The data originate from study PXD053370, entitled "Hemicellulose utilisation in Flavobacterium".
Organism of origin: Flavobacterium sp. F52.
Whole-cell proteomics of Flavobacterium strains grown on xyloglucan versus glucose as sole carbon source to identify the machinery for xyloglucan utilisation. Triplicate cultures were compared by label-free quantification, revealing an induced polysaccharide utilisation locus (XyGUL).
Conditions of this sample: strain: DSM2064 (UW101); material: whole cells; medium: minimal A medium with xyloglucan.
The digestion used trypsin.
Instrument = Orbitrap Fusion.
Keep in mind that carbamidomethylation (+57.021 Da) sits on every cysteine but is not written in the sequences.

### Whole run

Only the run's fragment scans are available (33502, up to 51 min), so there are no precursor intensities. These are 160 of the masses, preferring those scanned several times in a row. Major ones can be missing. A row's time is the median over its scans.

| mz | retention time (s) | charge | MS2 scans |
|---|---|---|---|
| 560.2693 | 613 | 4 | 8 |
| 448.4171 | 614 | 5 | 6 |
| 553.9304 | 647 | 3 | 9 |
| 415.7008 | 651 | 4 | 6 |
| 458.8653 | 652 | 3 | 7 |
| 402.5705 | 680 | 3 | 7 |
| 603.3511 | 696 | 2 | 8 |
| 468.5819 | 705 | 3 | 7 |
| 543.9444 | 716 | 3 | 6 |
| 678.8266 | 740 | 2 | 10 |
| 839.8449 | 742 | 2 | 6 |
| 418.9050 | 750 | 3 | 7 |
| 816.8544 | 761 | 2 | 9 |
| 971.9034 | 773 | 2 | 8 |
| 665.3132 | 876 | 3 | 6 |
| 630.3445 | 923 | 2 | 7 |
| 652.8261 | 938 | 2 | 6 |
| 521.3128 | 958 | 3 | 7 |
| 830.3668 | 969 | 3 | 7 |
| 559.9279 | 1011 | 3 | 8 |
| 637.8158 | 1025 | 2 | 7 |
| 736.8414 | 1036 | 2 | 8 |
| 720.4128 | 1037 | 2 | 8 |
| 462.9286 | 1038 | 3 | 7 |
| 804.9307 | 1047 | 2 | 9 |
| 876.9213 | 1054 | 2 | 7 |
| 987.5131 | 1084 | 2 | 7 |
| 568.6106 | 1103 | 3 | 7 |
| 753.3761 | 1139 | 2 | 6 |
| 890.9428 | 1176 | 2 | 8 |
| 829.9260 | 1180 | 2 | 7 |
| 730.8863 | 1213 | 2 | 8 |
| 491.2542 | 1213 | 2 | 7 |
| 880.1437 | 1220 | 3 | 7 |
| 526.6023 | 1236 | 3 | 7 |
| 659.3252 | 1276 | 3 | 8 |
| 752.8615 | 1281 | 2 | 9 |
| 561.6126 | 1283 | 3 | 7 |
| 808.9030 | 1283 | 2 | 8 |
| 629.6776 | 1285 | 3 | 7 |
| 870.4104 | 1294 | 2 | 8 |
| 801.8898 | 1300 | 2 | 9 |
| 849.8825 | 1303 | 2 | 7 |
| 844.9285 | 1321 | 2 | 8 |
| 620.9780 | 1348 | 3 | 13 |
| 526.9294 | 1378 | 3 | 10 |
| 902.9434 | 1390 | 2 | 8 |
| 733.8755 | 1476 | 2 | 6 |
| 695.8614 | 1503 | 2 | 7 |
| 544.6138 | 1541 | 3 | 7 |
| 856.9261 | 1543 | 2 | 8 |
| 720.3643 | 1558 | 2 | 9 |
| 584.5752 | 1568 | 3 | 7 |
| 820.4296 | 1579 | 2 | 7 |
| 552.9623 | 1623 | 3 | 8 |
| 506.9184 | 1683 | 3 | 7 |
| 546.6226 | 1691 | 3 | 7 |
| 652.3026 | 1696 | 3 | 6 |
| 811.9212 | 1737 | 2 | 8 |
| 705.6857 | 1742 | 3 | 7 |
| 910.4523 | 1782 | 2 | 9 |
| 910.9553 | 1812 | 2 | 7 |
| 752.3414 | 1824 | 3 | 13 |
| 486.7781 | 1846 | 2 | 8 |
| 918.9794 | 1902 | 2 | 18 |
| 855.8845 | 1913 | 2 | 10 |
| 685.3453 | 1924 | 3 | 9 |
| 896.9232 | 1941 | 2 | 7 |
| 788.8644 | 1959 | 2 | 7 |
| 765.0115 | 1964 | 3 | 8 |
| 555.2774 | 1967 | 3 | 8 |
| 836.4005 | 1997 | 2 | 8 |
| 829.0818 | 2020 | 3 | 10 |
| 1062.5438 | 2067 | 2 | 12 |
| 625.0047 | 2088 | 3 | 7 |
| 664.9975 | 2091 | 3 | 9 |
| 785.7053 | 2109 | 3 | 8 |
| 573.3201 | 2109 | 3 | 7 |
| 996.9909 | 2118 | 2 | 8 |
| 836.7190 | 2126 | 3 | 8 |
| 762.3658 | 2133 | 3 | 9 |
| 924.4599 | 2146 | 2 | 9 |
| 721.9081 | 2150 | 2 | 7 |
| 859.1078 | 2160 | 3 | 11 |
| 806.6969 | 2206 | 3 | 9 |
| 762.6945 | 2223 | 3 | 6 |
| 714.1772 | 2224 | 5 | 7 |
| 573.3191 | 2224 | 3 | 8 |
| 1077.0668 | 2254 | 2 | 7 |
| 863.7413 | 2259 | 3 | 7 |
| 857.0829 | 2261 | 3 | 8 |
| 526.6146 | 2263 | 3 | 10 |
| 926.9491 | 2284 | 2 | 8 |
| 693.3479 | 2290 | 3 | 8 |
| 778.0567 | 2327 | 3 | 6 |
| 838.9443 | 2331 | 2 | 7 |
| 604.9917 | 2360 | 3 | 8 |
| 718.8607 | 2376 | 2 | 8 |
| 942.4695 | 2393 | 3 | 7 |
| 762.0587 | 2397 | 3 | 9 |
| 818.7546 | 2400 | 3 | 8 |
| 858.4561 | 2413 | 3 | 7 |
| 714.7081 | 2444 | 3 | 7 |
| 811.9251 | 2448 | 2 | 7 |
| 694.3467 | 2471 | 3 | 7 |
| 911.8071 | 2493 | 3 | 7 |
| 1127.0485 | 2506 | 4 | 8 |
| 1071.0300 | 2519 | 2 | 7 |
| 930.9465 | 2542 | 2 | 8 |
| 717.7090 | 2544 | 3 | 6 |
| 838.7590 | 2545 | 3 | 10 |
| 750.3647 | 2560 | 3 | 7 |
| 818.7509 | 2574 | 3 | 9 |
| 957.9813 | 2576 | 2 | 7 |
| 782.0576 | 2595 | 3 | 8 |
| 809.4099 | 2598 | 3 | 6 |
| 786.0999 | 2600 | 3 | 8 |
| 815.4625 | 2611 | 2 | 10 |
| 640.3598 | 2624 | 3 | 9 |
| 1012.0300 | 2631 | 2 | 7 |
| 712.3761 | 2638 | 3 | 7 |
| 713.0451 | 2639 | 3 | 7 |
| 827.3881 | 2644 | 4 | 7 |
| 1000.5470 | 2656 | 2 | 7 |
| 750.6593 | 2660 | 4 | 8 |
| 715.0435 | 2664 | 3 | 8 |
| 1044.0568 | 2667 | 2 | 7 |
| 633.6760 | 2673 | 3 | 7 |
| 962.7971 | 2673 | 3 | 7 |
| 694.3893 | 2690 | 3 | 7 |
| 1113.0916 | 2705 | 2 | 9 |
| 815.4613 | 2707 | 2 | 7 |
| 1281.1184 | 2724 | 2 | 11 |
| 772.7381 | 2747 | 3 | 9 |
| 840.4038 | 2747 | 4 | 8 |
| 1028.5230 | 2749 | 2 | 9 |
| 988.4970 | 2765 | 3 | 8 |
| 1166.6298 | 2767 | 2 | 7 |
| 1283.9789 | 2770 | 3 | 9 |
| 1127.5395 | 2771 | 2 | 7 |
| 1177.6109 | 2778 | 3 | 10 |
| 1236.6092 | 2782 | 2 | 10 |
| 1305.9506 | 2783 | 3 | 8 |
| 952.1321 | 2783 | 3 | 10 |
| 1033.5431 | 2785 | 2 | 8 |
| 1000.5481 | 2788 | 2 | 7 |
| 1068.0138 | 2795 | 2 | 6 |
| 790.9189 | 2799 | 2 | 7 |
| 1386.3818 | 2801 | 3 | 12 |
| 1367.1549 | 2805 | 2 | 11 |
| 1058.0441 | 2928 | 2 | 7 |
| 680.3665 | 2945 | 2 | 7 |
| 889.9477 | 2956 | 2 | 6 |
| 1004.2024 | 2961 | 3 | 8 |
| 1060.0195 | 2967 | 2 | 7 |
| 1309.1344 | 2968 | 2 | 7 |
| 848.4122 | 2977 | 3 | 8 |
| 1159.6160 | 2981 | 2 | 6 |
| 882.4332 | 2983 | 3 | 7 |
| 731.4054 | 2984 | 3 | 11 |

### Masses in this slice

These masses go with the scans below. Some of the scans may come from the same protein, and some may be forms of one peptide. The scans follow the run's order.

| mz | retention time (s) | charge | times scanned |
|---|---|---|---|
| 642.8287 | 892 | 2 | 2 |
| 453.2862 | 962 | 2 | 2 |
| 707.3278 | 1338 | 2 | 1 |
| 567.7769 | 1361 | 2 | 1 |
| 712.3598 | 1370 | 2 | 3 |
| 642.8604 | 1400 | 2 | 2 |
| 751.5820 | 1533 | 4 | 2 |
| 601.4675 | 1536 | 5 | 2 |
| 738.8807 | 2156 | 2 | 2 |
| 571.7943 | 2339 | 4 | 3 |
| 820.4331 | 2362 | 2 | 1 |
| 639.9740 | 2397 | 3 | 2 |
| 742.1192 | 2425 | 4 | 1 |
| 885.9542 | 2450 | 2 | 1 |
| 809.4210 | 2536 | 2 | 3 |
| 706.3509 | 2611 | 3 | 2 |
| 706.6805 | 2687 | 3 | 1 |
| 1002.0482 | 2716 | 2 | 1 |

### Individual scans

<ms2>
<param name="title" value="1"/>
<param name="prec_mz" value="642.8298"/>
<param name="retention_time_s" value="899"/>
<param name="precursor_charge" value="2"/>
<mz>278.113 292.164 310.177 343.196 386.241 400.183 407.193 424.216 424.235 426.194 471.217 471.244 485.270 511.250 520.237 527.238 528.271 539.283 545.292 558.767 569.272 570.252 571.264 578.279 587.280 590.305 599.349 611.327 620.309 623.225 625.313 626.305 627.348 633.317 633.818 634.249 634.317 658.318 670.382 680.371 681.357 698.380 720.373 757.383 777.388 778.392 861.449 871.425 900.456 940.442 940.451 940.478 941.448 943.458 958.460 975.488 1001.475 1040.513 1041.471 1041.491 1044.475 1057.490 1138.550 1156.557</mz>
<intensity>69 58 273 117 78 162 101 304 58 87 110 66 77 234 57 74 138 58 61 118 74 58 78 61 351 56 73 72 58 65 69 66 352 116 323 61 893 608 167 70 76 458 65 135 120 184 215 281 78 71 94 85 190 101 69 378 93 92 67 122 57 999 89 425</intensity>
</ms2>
Best match: KVGENVAYNYK
ID confidence: 99%
From: Cysteine-rich secretory protein family protein (SAMN02927916_2546, A0ABY0LSF8, Flavobacterium anhuiense)
Ions assigned: internal-YN = 278.113 | y2-H2O = 292.164 | y2 = 310.177 | internal-VGEN = 400.183 | y3-NH3 = 407.193 | y3 = 424.216 | b5-NH3 = 511.250 | y9-H2O^2 = 520.237 | b5 = 528.271 | y4-H2O = 569.272 | y4-NH3 = 570.252 | y4 = 587.280 | a6 = 599.349 | b6 = 627.348 | precursor-H2O^2 = 633.818 | precursor-NH3^2 = 634.317 | y5 = 658.318 | a7 = 670.382 | b7-H2O = 680.371 | b7-NH3 = 681.357 | b7 = 698.380 | y6 = 757.383 | b8 = 861.449 | y7 = 871.425 | b9-NH3 = 958.460 | b9 = 975.488 | y9 = 1057.490 | b10 = 1138.550 | y10 = 1156.557

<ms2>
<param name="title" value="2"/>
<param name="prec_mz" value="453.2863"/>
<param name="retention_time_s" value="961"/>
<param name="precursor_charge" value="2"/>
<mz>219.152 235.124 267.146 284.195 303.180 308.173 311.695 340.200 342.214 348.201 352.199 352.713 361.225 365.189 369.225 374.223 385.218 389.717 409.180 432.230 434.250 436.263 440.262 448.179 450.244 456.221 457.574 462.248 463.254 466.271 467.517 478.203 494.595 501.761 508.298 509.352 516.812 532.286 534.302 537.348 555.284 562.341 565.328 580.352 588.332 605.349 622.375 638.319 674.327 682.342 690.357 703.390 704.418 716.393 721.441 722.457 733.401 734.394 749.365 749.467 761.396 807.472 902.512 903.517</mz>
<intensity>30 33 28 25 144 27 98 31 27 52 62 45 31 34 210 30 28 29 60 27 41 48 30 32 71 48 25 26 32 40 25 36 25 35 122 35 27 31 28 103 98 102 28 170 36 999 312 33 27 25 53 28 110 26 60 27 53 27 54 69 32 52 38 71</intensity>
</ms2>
Best match: ALVPRPPR
ID confidence: 90%
From: Polyribonucleotide nucleotidyltransferase (pnp, A0AAC9CYT4, Flavobacterium anhuiense)
Ions assigned: b3 = 284.195 | y5-NH3^2 = 303.180 | y5^2 = 311.695 | y3-NH3 = 352.199 | y6-NH3^2 = 352.713 | y6^2 = 361.225 | y3 = 369.225 | y4-NH3 = 508.298 | a5 = 509.352 | b5 = 537.348 | y5-NH3 = 605.349 | y5 = 622.375 | y6-NH3 = 704.418 | y6 = 721.441
Another precursor seems to contribute: SKPHLNIGTIGHVDHGK, charge 4, m/z 453.25; its peaks: b4 = 450.244 | y4 = 456.221 | y5 = 555.284 | y7 = 749.365

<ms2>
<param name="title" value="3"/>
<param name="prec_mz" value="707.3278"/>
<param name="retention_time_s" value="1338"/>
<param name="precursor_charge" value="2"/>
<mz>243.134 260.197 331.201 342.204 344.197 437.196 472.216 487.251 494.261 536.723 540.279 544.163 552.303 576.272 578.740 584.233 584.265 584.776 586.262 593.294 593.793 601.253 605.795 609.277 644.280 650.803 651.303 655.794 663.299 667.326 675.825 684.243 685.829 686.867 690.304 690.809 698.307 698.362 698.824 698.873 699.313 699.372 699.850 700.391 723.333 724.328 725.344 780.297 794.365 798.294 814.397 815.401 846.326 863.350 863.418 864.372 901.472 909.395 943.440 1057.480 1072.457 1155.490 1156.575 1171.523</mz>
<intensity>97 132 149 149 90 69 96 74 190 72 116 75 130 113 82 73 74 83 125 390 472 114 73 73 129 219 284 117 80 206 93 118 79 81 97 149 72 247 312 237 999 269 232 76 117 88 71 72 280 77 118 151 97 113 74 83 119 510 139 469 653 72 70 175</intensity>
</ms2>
Best match: EIVYDANDYPSK
ID confidence: 99%
Ions assigned: b2 = 243.134 | y3 = 331.201 | b3 = 342.204 | b4-H2O = 487.251 | y4 = 494.261 | y9^2 = 536.723 | y10^2 = 586.262 | y5 = 609.277 | precursor-NH3^2 = 698.824 | y6 = 723.333 | y7 = 794.365 | y8 = 909.395 | y9 = 1072.457 | y10 = 1171.523
Another precursor seems to contribute: NDKNEFDYEIK, charge 2, m/z 707.83; its peaks: y2 = 260.197 | b4 = 472.216 | y4 = 552.303 | b5 = 601.253 | y5 = 667.326 | y6 = 814.397 | b7 = 863.350 | y7 = 943.440 | y8 = 1057.480

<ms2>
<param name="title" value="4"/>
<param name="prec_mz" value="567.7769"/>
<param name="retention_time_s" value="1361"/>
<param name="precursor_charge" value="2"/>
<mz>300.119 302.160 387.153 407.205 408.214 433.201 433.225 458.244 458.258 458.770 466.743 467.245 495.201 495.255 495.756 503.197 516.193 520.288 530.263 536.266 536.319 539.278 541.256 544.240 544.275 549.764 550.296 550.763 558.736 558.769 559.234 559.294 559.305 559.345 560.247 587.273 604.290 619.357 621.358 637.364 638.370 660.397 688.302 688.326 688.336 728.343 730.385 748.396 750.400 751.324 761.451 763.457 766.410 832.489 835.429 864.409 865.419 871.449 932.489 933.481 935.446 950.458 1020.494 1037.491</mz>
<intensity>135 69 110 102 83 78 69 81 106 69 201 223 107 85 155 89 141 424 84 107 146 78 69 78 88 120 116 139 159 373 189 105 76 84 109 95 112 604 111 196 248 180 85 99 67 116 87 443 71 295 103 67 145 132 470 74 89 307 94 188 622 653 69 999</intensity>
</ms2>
Best match: PSDSEVLTMR
ID confidence: 99%
From: Polyribonucleotide nucleotidyltransferase (pnp, A0AAC9CYT4, Flavobacterium anhuiense)
Ions assigned: b3 = 300.119 | b4 = 387.153 | y3 = 407.205 | b5 = 516.193 | y4 = 520.288 | precursor-H2O^2 = 558.769 | y5 = 619.357 | b7 = 728.343 | y6-H2O = 730.385 | y6 = 748.396 | y7 = 835.429 | y8 = 950.458 | y9 = 1037.491

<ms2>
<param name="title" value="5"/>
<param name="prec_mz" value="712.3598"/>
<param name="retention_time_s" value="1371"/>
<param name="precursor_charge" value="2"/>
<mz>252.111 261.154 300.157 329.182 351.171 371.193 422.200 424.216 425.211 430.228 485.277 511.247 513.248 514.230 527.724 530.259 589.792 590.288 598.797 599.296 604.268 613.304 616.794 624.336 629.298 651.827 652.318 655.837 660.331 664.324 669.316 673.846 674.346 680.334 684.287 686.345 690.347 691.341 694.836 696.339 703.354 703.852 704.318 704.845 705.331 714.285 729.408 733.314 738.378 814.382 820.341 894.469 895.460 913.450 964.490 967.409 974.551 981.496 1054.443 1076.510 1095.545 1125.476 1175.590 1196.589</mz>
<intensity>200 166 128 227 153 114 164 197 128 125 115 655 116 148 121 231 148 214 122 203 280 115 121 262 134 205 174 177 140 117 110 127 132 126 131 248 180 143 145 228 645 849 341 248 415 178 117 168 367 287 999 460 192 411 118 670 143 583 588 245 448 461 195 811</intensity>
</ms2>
Best match: NITNSGVNLSYNK
ID confidence: 99%
Ions assigned: y2 = 261.154 | b3 = 329.182 | y3 = 424.216 | b4-H2O = 425.211 | y4 = 511.247 | b5 = 530.259 | y11-H2O^2 = 589.792 | y11-NH3^2 = 590.288 | y11^2 = 598.797 | y5 = 624.336 | b7-NH3 = 669.316 | b7 = 686.345 | precursor-H2O^2 = 703.354 | precursor-NH3^2 = 703.852 | y6 = 738.378 | y8 = 894.469 | b9-H2O = 895.460 | y9 = 981.496 | y10 = 1095.545 | y11 = 1196.589
Another precursor seems to contribute: EGIASFSEGDEQR, charge 2, m/z 712.82; its peaks: b3 = 300.157 | b4 = 371.193 | y5 = 604.268 | y6 = 733.314 | y7 = 820.341 | y8 = 967.409 | y9 = 1054.443 | y10 = 1125.476

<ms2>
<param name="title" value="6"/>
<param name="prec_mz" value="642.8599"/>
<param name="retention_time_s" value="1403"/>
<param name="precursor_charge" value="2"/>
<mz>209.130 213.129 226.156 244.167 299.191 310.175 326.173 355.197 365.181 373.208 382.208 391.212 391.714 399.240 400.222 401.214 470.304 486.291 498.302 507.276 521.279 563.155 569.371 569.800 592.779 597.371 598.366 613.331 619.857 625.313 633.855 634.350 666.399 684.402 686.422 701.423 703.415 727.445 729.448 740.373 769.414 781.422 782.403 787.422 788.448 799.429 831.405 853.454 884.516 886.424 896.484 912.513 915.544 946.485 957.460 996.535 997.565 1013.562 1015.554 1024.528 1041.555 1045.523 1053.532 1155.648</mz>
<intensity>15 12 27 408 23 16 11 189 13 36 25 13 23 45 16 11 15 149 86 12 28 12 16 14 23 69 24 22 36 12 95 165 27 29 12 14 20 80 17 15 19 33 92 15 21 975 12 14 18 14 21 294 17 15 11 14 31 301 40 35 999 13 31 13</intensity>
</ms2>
Best match: RIEVVSDIEPK
ID confidence: 99%
From: Glutamine cyclotransferase (BB050_03021, A0AAC9GKE6, Flavobacterium anhuiense)
Ions assigned: y2-H2O = 226.156 | y2 = 244.167 | b5^2 = 299.191 | y3-H2O = 355.197 | y3 = 373.208 | b3-NH3 = 382.208 | b7-H2O^2 = 391.212 | b7^2 = 400.222 | a4 = 470.304 | y4 = 486.291 | b4 = 498.302 | b9^2 = 521.279 | b5 = 597.371 | precursor-H2O^2 = 633.855 | precursor-NH3^2 = 634.350 | b6 = 684.402 | y7-H2O = 769.414 | b7-H2O = 781.422 | b7-NH3 = 782.403 | y7 = 787.422 | b7 = 799.429 | a8 = 884.516 | b8 = 912.513 | a9 = 1013.562 | b9-NH3 = 1024.528 | b9 = 1041.555

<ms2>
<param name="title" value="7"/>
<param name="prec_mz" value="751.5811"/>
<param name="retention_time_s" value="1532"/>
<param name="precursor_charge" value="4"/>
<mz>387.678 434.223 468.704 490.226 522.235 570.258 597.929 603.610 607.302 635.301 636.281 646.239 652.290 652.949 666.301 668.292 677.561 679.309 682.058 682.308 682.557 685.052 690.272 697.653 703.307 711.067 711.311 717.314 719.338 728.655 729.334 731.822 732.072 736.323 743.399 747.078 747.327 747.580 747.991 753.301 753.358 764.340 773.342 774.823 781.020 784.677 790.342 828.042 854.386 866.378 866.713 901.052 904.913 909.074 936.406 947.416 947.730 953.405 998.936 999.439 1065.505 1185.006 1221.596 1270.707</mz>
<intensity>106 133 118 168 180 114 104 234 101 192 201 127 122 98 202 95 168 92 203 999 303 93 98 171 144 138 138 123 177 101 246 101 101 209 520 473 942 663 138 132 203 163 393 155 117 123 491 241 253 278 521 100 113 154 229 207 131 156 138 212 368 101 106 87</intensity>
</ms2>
Best match: YDKDIEGWGMTHDDKYIYHSDGTEK
ID confidence: 99%
From: Glutamine cyclotransferase (BB050_03021, A0AAC9GKE6, Flavobacterium anhuiense)
Ions assigned: y4 = 434.223 | y8^2 = 468.704 | b15^3 = 597.929 | y15^3 = 603.610 | b5 = 635.301 | y6 = 636.281 | b16^3 = 652.290 | y17^3 = 666.301 | y23^4 = 682.058 | b12^2 = 717.314 | y12-H2O^2 = 719.338 | precursor-H2O^4 = 747.078 | y19^3 = 747.327 | b6 = 764.340 | y7 = 773.342 | b13^2 = 774.823 | y20^3 = 790.342 | y21^3 = 828.042 | y14^2 = 854.386 | y22^3 = 866.378 | y22^3 isotope = 866.713 | y15^2 = 904.913 | y23^3 = 909.074 | y8 = 936.406 | y24^3 = 947.416 | y17^2 = 998.936 | y17^2 isotope = 999.439 | y20^2 = 1185.006

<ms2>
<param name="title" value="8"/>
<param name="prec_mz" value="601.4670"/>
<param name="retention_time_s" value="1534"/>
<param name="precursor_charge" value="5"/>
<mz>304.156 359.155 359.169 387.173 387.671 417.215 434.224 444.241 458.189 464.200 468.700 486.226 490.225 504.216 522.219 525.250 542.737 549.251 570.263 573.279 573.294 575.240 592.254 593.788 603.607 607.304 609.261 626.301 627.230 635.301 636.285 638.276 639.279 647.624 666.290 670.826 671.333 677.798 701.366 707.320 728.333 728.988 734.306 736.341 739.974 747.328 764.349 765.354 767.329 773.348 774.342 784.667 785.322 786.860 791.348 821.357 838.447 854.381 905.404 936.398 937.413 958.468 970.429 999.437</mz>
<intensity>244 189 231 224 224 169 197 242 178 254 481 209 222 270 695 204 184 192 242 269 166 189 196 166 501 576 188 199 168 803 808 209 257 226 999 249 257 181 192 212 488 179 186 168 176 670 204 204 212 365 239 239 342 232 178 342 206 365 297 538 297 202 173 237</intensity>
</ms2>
The same neutral mass as scan 7, in a different charge state and at about the same time. Recurring here: scan 7's y6, y7, y8, y8^2, y14^2, y15^3, y17^3 and y19^3.
Best match: YDKDIEGWGMTHDDKYIYHSDGTEK
ID confidence: 99%
From: Glutamine cyclotransferase (BB050_03021, A0AAC9GKE6, Flavobacterium anhuiense)
Ions assigned: internal-DKD = 359.155 | y7^2 = 387.173 | y7^2 isotope = 387.671 | y4 = 434.224 | y8^2 = 468.700 | b4-H2O = 504.216 | b4 = 522.219 | y9^2 = 525.250 | y5 = 549.251 | y15^3 = 603.607 | a5 = 607.304 | b5 = 635.301 | y6 = 636.285 | y17^3 = 666.290 | y11^2 = 670.826 | y11^2 isotope = 671.333 | y12^2 = 728.333 | y19^3 = 747.328 | b6 = 764.349 | b6 isotope = 765.354 | y7 = 773.348 | b7 = 821.357 | y14^2 = 854.381 | y8 = 936.398 | y16^2 = 970.429

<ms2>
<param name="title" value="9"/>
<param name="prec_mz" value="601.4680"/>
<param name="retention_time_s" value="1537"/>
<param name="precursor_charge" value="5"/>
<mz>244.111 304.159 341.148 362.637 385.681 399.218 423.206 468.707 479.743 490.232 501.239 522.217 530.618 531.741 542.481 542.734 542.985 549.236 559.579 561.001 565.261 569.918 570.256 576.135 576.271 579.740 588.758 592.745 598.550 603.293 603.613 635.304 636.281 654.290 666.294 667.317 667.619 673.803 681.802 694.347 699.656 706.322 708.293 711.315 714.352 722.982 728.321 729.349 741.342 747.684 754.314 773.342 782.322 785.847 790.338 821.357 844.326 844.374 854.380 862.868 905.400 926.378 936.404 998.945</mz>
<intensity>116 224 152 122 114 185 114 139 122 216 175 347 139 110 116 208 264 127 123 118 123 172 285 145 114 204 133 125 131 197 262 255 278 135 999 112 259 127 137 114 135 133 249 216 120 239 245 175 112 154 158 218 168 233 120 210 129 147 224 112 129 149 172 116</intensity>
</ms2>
Same precursor as scan 8 and at about the same time. Shared peaks include that scan's b7, y6, y7, y8, y8^2, y14^2, y15^3 and y17^3.
Best match: YDKDIEGWGMTHDDKYIYHSDGTEK
ID confidence: 90%
From: Glutamine cyclotransferase (BB050_03021, A0AAC9GKE6, Flavobacterium anhuiense)
Ions assigned: y8^2 = 468.707 | b4 = 522.217 | y14^3 = 569.918 | y14^3 isotope = 570.256 | y15^3 = 603.613 | b5 = 635.304 | y6 = 636.281 | y17^3 = 666.294 | b12-H2O^2 = 708.293 | y18^3 = 728.321 | y7 = 773.342 | y13^2 = 785.847 | y20^3 = 790.338 | b7 = 821.357 | y14^2 = 854.380 | y8 = 936.404 | y17^2 = 998.945

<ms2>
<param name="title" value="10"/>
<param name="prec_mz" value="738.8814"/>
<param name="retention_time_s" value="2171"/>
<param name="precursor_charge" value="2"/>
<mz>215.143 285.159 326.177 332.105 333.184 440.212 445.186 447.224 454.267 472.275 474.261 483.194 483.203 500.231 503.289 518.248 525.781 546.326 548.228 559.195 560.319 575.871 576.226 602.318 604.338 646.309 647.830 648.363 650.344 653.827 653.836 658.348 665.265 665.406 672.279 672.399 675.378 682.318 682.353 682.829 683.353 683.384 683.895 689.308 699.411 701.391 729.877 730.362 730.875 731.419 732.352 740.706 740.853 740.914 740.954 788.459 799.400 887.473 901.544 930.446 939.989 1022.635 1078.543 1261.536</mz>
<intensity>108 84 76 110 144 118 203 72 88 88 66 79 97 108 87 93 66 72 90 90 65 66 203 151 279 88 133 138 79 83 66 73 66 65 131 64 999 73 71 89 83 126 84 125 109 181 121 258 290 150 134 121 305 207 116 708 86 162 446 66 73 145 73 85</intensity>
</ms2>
Best match: LGNCMLLATAVSAR
ID confidence: 99%
From: Polyribonucleotide nucleotidyltransferase (pnp, A0AAC9CYT4, Flavobacterium anhuiense)
Ions assigned: b3 = 285.159 | y3 = 333.184 | b4 = 445.186 | y5 = 503.289 | internal-CMLL = 518.248 | a5 = 548.228 | b5-NH3 = 559.195 | b5 = 576.226 | y6 = 604.338 | y12^2 = 653.836 | y7-NH3 = 658.348 | b6-NH3 = 672.279 | y7 = 675.378 | y13^2 = 682.353 | b6 = 689.308 | precursor-H2O^2 = 729.877 | precursor-NH3^2 = 730.362 | y8 = 788.459 | y9 = 901.544

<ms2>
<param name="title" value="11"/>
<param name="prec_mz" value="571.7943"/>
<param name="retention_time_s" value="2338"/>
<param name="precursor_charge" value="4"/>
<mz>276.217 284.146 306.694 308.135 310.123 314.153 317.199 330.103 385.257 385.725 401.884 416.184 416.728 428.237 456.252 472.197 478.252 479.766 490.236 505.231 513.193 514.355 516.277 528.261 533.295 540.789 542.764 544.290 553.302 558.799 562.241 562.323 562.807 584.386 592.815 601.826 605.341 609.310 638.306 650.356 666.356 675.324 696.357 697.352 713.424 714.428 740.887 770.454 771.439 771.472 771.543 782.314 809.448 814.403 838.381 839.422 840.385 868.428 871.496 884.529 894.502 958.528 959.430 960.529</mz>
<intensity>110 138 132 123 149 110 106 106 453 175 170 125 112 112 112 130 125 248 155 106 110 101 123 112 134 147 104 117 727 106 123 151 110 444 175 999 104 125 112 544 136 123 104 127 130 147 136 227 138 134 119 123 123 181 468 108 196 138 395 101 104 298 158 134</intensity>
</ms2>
Best match: FYLHYNFPPFSTGEAKPLR
ID confidence: 99%
From: Polyribonucleotide nucleotidyltransferase (pnp, A0AAC9CYT4, Flavobacterium anhuiense)
Ions assigned: y3 = 385.257 | y7^2 = 385.725 | y9^2 = 479.766 | y10-H2O^2 = 544.290 | y10^2 = 553.302 | internal-HYNF = 562.241 | y5 = 584.386 | y11-H2O^2 = 592.815 | y11^2 = 601.826 | y12^2 = 650.356 | y6 = 713.424 | y7 = 770.454 | b6 = 838.381 | y8 = 871.496 | y9 = 958.528

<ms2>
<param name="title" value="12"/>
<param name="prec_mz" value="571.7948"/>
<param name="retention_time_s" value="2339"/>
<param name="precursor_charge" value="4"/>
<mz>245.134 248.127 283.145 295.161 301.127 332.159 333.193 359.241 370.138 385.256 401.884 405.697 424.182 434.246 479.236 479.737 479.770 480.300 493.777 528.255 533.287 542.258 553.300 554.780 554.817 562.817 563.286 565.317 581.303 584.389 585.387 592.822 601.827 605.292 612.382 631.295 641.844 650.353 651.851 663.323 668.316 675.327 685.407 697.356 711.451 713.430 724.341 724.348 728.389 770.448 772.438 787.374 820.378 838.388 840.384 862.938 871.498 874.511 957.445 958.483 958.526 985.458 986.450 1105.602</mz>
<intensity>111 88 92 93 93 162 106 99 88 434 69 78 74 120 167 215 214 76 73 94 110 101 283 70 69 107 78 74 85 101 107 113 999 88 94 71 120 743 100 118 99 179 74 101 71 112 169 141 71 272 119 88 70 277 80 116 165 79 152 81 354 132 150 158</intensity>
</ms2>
The same precursor as scan 11 and at about the same time. Recurring here: that scan's y6, y7, y8, y9, y9^2, y10^2, y11^2 and y12^2.
Best match: FYLHYNFPPFSTGEAKPLR
ID confidence: 99%
From: Polyribonucleotide nucleotidyltransferase (pnp, A0AAC9CYT4, Flavobacterium anhuiense)
Ions assigned: a2 = 283.145 | internal-HY = 301.127 | internal-PFS = 332.159 | y3 = 385.256 | y9^2 = 479.770 | internal-LHYN = 528.255 | y10^2 = 553.300 | y5 = 584.389 | y11-H2O^2 = 592.822 | y11^2 = 601.827 | y12-NH3^2 = 641.844 | y12^2 = 650.353 | y6 = 713.430 | b5 = 724.348 | y7 = 770.448 | b6-H2O = 820.378 | b6 = 838.388 | y8 = 871.498 | y9 = 958.526 | b7 = 985.458 | y10 = 1105.602

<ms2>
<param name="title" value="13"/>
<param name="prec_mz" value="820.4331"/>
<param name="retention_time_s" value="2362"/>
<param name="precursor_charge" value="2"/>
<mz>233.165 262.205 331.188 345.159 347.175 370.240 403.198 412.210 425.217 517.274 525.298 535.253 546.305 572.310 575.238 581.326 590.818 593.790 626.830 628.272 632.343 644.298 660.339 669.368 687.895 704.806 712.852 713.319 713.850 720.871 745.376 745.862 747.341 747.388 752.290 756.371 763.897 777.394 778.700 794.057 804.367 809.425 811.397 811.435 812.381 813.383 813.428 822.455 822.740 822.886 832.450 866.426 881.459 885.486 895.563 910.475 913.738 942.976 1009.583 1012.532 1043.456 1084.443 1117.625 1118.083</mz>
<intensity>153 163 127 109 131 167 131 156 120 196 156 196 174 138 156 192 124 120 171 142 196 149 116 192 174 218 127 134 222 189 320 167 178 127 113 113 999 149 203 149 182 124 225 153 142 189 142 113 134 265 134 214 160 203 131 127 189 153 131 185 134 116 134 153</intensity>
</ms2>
Best match: IPQVSQEIIDLGDGR
ID confidence: 90%
From: Polyribonucleotide nucleotidyltransferase (pnp, A0AAC9CYT4, Flavobacterium anhuiense)
Ions assigned: y5 = 517.274 | b5 = 525.298 | y7 = 745.376 | y14^2 = 763.897 | precursor-H2O^2 = 811.435

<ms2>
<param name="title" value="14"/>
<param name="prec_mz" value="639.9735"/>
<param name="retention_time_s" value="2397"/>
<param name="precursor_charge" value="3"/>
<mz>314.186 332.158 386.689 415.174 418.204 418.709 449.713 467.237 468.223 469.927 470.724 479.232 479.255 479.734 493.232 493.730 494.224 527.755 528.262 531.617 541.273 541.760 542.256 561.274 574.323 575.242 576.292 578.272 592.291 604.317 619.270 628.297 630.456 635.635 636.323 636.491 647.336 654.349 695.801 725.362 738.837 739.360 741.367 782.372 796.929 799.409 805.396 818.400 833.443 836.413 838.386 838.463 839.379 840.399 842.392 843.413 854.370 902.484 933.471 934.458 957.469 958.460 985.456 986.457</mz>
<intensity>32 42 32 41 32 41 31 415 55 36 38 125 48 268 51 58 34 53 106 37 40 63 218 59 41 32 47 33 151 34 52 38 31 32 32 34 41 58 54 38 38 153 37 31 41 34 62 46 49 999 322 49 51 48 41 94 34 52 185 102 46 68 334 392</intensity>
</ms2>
Relative to scan 11, the neutral mass is about 366.25 Da lighter. The peaks in common include that scan's b6. Shifted by that mass, divided by the ion's charge: that scan's y9 to 592.291 (y6 here), y11^2 to 418.709 (y8^2 here), y12^2 to 467.237 (y9^2 here).
Best match: FYLHYNFPPFSTGEAK
ID confidence: 90%
From: Polyribonucleotide nucleotidyltransferase (pnp, A0AAC9CYT4, Flavobacterium anhuiense)
Ions assigned: internal-PFS = 332.158 | internal-HYN = 415.174 | y8^2 = 418.709 | y9^2 = 467.237 | b7^2 = 493.232 | b7^2 isotope = 493.730 | b8^2 = 541.760 | b4 = 561.274 | y6 = 592.291 | internal-PFSTGE = 619.270 | y13-H2O^2 = 738.837 | y7 = 739.360 | y8-H2O = 818.400 | y8 = 836.413 | b6 = 838.386 | y9 = 933.471 | b7 = 985.456 | b7 isotope = 986.457

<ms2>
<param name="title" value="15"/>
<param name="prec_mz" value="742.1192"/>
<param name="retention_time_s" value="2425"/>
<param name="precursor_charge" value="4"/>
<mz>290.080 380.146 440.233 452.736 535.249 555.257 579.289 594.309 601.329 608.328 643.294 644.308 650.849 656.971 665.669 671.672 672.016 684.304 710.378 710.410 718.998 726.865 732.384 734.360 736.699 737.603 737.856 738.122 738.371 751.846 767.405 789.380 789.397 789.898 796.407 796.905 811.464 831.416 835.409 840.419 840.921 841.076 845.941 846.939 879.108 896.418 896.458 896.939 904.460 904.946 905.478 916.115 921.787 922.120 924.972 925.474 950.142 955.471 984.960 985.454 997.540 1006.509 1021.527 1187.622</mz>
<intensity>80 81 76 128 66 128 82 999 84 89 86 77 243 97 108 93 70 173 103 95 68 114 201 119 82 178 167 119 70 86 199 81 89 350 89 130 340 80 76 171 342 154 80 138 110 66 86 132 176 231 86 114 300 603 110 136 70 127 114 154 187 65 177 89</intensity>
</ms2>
Best match: TTEIRPIWCETDYLPSVHGSSLFTR
ID confidence: 99%
From: Polyribonucleotide nucleotidyltransferase (pnp, A0AAC9CYT4, Flavobacterium anhuiense)
Ions assigned: internal-CE = 290.080 | internal-TDY = 380.146 | y8^2 = 452.736 | b9^2 = 579.289 | y11^2 = 594.309 | b5 = 601.329 | y12^2 = 650.849 | y17^3 = 656.971 | y6 = 710.378 | y18^3 = 718.998 | y13^2 = 732.384 | precursor-H2O^4 = 737.603 | precursor-NH3^4 = 737.856 | b12^2 = 751.846 | y7 = 767.405 | y14^2 = 789.898 | b7 = 811.464 | y15-H2O^2 = 831.416 | y15^2 = 840.419 | y15^2 isotope = 840.921 | y21^3 = 841.076 | y16-NH3^2 = 896.418 | y8 = 904.460 | y16^2 = 904.946 | y23^3 = 921.787 | y23^3 isotope = 922.120 | y24^3 = 955.471 | y17^2 = 984.960 | y17^2 isotope = 985.454 | b8 = 997.540 | y11 = 1187.622

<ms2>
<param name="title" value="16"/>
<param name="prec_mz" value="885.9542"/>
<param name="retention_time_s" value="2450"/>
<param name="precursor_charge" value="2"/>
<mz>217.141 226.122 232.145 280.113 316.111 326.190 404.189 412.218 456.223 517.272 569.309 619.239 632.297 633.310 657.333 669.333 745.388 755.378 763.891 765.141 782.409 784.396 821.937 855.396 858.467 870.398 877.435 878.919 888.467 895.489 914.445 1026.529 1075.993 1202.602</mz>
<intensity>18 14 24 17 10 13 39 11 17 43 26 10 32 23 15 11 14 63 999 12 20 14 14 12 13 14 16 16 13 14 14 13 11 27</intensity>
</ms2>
Compared with scan 13, the neutral mass is about 131.04 Da heavier. Shared peaks include scan 13's y5, y7 and y14^2.
Best match: MIPQVSQEIIDLGDGR
ID confidence: 99%
From: Polyribonucleotide nucleotidyltransferase (pnp, A0AAC9CYT4, Flavobacterium anhuiense)
Ions assigned: a2 = 217.141 | y2 = 232.145 | y4 = 404.189 | internal-PQVS = 412.218 | y5 = 517.272 | b5 = 569.309 | y6 = 632.297 | y7 = 745.388 | y14-NH3^2 = 755.378 | y14^2 = 763.891 | b7 = 784.396 | y8 = 858.467 | precursor-NH3^2 = 877.435 | b9 = 1026.529 | y11 = 1202.602

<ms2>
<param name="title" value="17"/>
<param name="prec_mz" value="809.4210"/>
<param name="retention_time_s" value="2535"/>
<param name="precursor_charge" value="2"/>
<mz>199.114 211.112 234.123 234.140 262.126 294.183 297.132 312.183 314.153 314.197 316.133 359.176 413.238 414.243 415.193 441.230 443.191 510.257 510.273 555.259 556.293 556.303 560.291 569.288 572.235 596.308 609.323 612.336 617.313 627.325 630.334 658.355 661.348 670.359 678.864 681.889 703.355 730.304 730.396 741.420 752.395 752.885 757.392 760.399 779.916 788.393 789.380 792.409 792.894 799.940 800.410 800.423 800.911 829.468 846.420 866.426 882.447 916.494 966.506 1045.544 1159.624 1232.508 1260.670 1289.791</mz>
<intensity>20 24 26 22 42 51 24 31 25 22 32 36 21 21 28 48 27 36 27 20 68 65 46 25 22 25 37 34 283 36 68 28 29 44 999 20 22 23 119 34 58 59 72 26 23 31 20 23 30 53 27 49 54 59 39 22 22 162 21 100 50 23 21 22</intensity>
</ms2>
Best match: NFPTLESVLGFTHR
ID confidence: 99%
Ions assigned: a2 = 234.123 | y2 = 312.183 | b3 = 359.176 | internal-PTLE = 441.230 | b4-NH3 = 443.191 | y4 = 560.291 | y5 = 617.313 | y11^2 = 630.334 | y12-NH3^2 = 670.359 | y12^2 = 678.864 | y6 = 730.396 | y13^2 = 752.395 | b7 = 789.380 | precursor-H2O^2 = 800.423 | precursor-NH3^2 = 800.911 | y7 = 829.468 | y8 = 916.494 | y9 = 1045.544

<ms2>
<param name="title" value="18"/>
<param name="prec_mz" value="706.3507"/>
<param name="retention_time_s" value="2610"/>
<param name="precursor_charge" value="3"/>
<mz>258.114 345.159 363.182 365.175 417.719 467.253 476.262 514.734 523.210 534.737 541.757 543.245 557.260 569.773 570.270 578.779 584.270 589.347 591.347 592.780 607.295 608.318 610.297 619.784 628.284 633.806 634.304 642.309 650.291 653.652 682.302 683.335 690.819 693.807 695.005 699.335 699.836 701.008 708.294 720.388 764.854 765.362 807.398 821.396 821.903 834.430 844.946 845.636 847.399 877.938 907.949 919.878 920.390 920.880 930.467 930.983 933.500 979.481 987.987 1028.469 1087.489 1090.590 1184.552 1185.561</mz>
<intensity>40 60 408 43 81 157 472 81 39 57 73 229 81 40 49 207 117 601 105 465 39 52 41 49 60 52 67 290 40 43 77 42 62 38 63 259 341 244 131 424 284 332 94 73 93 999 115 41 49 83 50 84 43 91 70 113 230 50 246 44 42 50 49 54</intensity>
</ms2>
Best match: AADGNNDKLEGVVNMLIGMR
ID confidence: 99%
Ions assigned: internal-VNM = 345.159 | y3 = 363.182 | y7^2 = 417.719 | y8^2 = 467.253 | y4 = 476.262 | b10^2 = 514.734 | b11-NH3^2 = 534.737 | b11^2 = 543.245 | b12-NH3^2 = 584.270 | y5 = 589.347 | b12^2 = 592.780 | b13-NH3^2 = 633.806 | b13-NH3^2 isotope = 634.304 | b13^2 = 642.309 | b14-NH3^2 = 690.819 | b14^2 = 699.335 | b14^2 isotope = 699.836 | y6 = 720.388 | b15^2 = 764.854 | b15^2 isotope = 765.362 | b16^2 = 821.396 | b16^2 isotope = 821.903 | y7 = 834.430 | y15^2 = 844.946 | b17^2 = 877.938 | y17^2 = 930.467 | y8 = 933.500 | y18-NH3^2 = 979.481 | y18^2 = 987.987 | b10 = 1028.469 | b12 = 1184.552 | b12 isotope = 1185.561

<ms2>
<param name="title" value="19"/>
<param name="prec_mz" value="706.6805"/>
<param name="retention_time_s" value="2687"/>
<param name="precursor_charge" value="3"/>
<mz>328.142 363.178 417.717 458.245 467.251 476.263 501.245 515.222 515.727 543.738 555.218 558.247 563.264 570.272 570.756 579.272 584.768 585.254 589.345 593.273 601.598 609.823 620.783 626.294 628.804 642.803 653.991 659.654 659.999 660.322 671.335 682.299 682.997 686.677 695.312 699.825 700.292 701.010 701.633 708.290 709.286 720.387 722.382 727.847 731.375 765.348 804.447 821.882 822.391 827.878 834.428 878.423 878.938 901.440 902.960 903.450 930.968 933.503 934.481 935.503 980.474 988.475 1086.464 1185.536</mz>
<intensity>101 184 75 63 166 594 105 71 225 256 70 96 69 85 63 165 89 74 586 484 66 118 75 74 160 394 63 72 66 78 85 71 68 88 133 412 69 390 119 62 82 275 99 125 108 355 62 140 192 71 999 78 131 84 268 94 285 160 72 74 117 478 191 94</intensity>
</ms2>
Relative to scan 18, the neutral mass is about 0.99 Da heavier. Shared peaks include that scan's y3, y4, y5, y6, y7, y7^2, y8 and y8^2. Shifted by that mass, divided by the ion's charge: scan 18's b10^2 to 515.222, b11^2 to 543.738, b12 to 1185.536, b12^2 to 593.273, b13^2 to 642.803.
Best match: AADGN[Deamidated]NDKLEGVVNMLIGMR
ID confidence: 55%
Not ruled out: AADGNN[Deamidated]DKLEGVVNMLIGMR, 40%
Ions assigned (first sequence): y3 = 363.178 | y7^2 = 417.717 | y8^2 = 467.251 | y4 = 476.263 | b10^2 = 515.222 | b11^2 = 543.738 | y5 = 589.345 | b12^2 = 593.273 | y11^2 = 609.823 | b13^2 = 642.803 | y19^3 = 682.997 | b14^2 = 699.825 | precursor-NH3^3 = 701.010 | y6 = 720.387 | b15^2 = 765.348 | b16^2 = 821.882 | b16^2 isotope = 822.391 | y7 = 834.428 | b17^2 = 878.423 | y17^2 = 930.968 | y8 = 933.503 | y18^2 = 988.475 | b11 = 1086.464 | b12 = 1185.536

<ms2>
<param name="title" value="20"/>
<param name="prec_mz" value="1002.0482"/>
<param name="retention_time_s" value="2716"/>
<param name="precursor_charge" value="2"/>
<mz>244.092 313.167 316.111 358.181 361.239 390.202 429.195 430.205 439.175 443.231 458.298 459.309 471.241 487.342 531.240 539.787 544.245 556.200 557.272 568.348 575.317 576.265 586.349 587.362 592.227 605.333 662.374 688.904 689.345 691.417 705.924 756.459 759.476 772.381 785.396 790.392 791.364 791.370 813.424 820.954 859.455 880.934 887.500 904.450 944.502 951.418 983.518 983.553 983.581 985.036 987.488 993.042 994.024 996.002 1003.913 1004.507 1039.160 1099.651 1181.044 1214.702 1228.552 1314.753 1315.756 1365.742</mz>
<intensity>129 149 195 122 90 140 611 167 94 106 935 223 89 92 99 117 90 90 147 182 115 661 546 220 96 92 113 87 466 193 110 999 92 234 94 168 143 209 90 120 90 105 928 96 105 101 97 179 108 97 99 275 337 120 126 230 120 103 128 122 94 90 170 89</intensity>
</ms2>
Best match: ADELFLTNVIMGIQPITK
ID confidence: 99%
Ions assigned: b3 = 316.111 | y3 = 361.239 | internal-ELF = 390.202 | b4 = 429.195 | y4 = 458.298 | y5-H2O = 568.348 | b5 = 576.265 | y5 = 586.349 | b6 = 689.345 | y7 = 756.459 | b7-H2O = 772.381 | b7 = 790.392 | y8 = 887.500 | b8 = 904.450 | y9-NH3 = 983.553 | precursor-H2O^2 = 993.042 | y10 = 1099.651 | y12 = 1314.753

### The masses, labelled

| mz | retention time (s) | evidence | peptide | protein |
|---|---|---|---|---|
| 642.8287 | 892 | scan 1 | KVGENVAYNYK | Cysteine-rich secretory protein family protein (A0ABY0LSF8) |
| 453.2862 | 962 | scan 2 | ALVPRPPR | pnp |
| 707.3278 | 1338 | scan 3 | EIVYDANDYPSK | - |
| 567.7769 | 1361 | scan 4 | PSDSEVLTMR | pnp |
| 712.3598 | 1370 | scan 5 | NITNSGVNLSYNK | - |
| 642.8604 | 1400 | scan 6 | RIEVVSDIEPK | Glutamine cyclotransferase (A0AAC9GKE6) |
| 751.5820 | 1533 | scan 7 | YDKDIEGWGMTHDDKYIYHSDGTEK | Glutamine cyclotransferase (A0AAC9GKE6) |
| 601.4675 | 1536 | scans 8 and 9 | YDKDIEGWGMTHDDKYIYHSDGTEK | Glutamine cyclotransferase (A0AAC9GKE6) |
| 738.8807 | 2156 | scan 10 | LGNCMLLATAVSAR | pnp |
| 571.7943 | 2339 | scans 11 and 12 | FYLHYNFPPFSTGEAKPLR | pnp |
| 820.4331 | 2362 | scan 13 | IPQVSQEIIDLGDGR | pnp |
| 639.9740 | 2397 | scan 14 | FYLHYNFPPFSTGEAK | pnp |
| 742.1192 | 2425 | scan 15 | TTEIRPIWCETDYLPSVHGSSLFTR | pnp |
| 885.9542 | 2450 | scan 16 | MIPQVSQEIIDLGDGR | pnp |
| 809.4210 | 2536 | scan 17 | NFPTLESVLGFTHR | - |
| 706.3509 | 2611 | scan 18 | AADGNNDKLEGVVNMLIGMR | - |
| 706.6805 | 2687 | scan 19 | AADGN[Deamidated]NDKLEGVVNMLIGMR (site uncertain) | - |
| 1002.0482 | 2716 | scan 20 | ADELFLTNVIMGIQPITK | - |

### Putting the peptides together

- Scans 2, 4, 10, 11, 12, 13, 14, 15 and 16: 8 peptides of Polyribonucleotide nucleotidyltransferase (pnp, A0AAC9CYT4, Flavobacterium anhuiense). These scans cover residues 1-16, 37-50, 86-95, 328-352, 383-401 and 702-709 of its 714 residues.
- Scans 6, 7, 8 and 9: 2 peptides of Glutamine cyclotransferase (BB050_03021, A0AAC9GKE6, Flavobacterium anhuiense). These scans cover residues 110-120 and 218-242 of its 349 residues.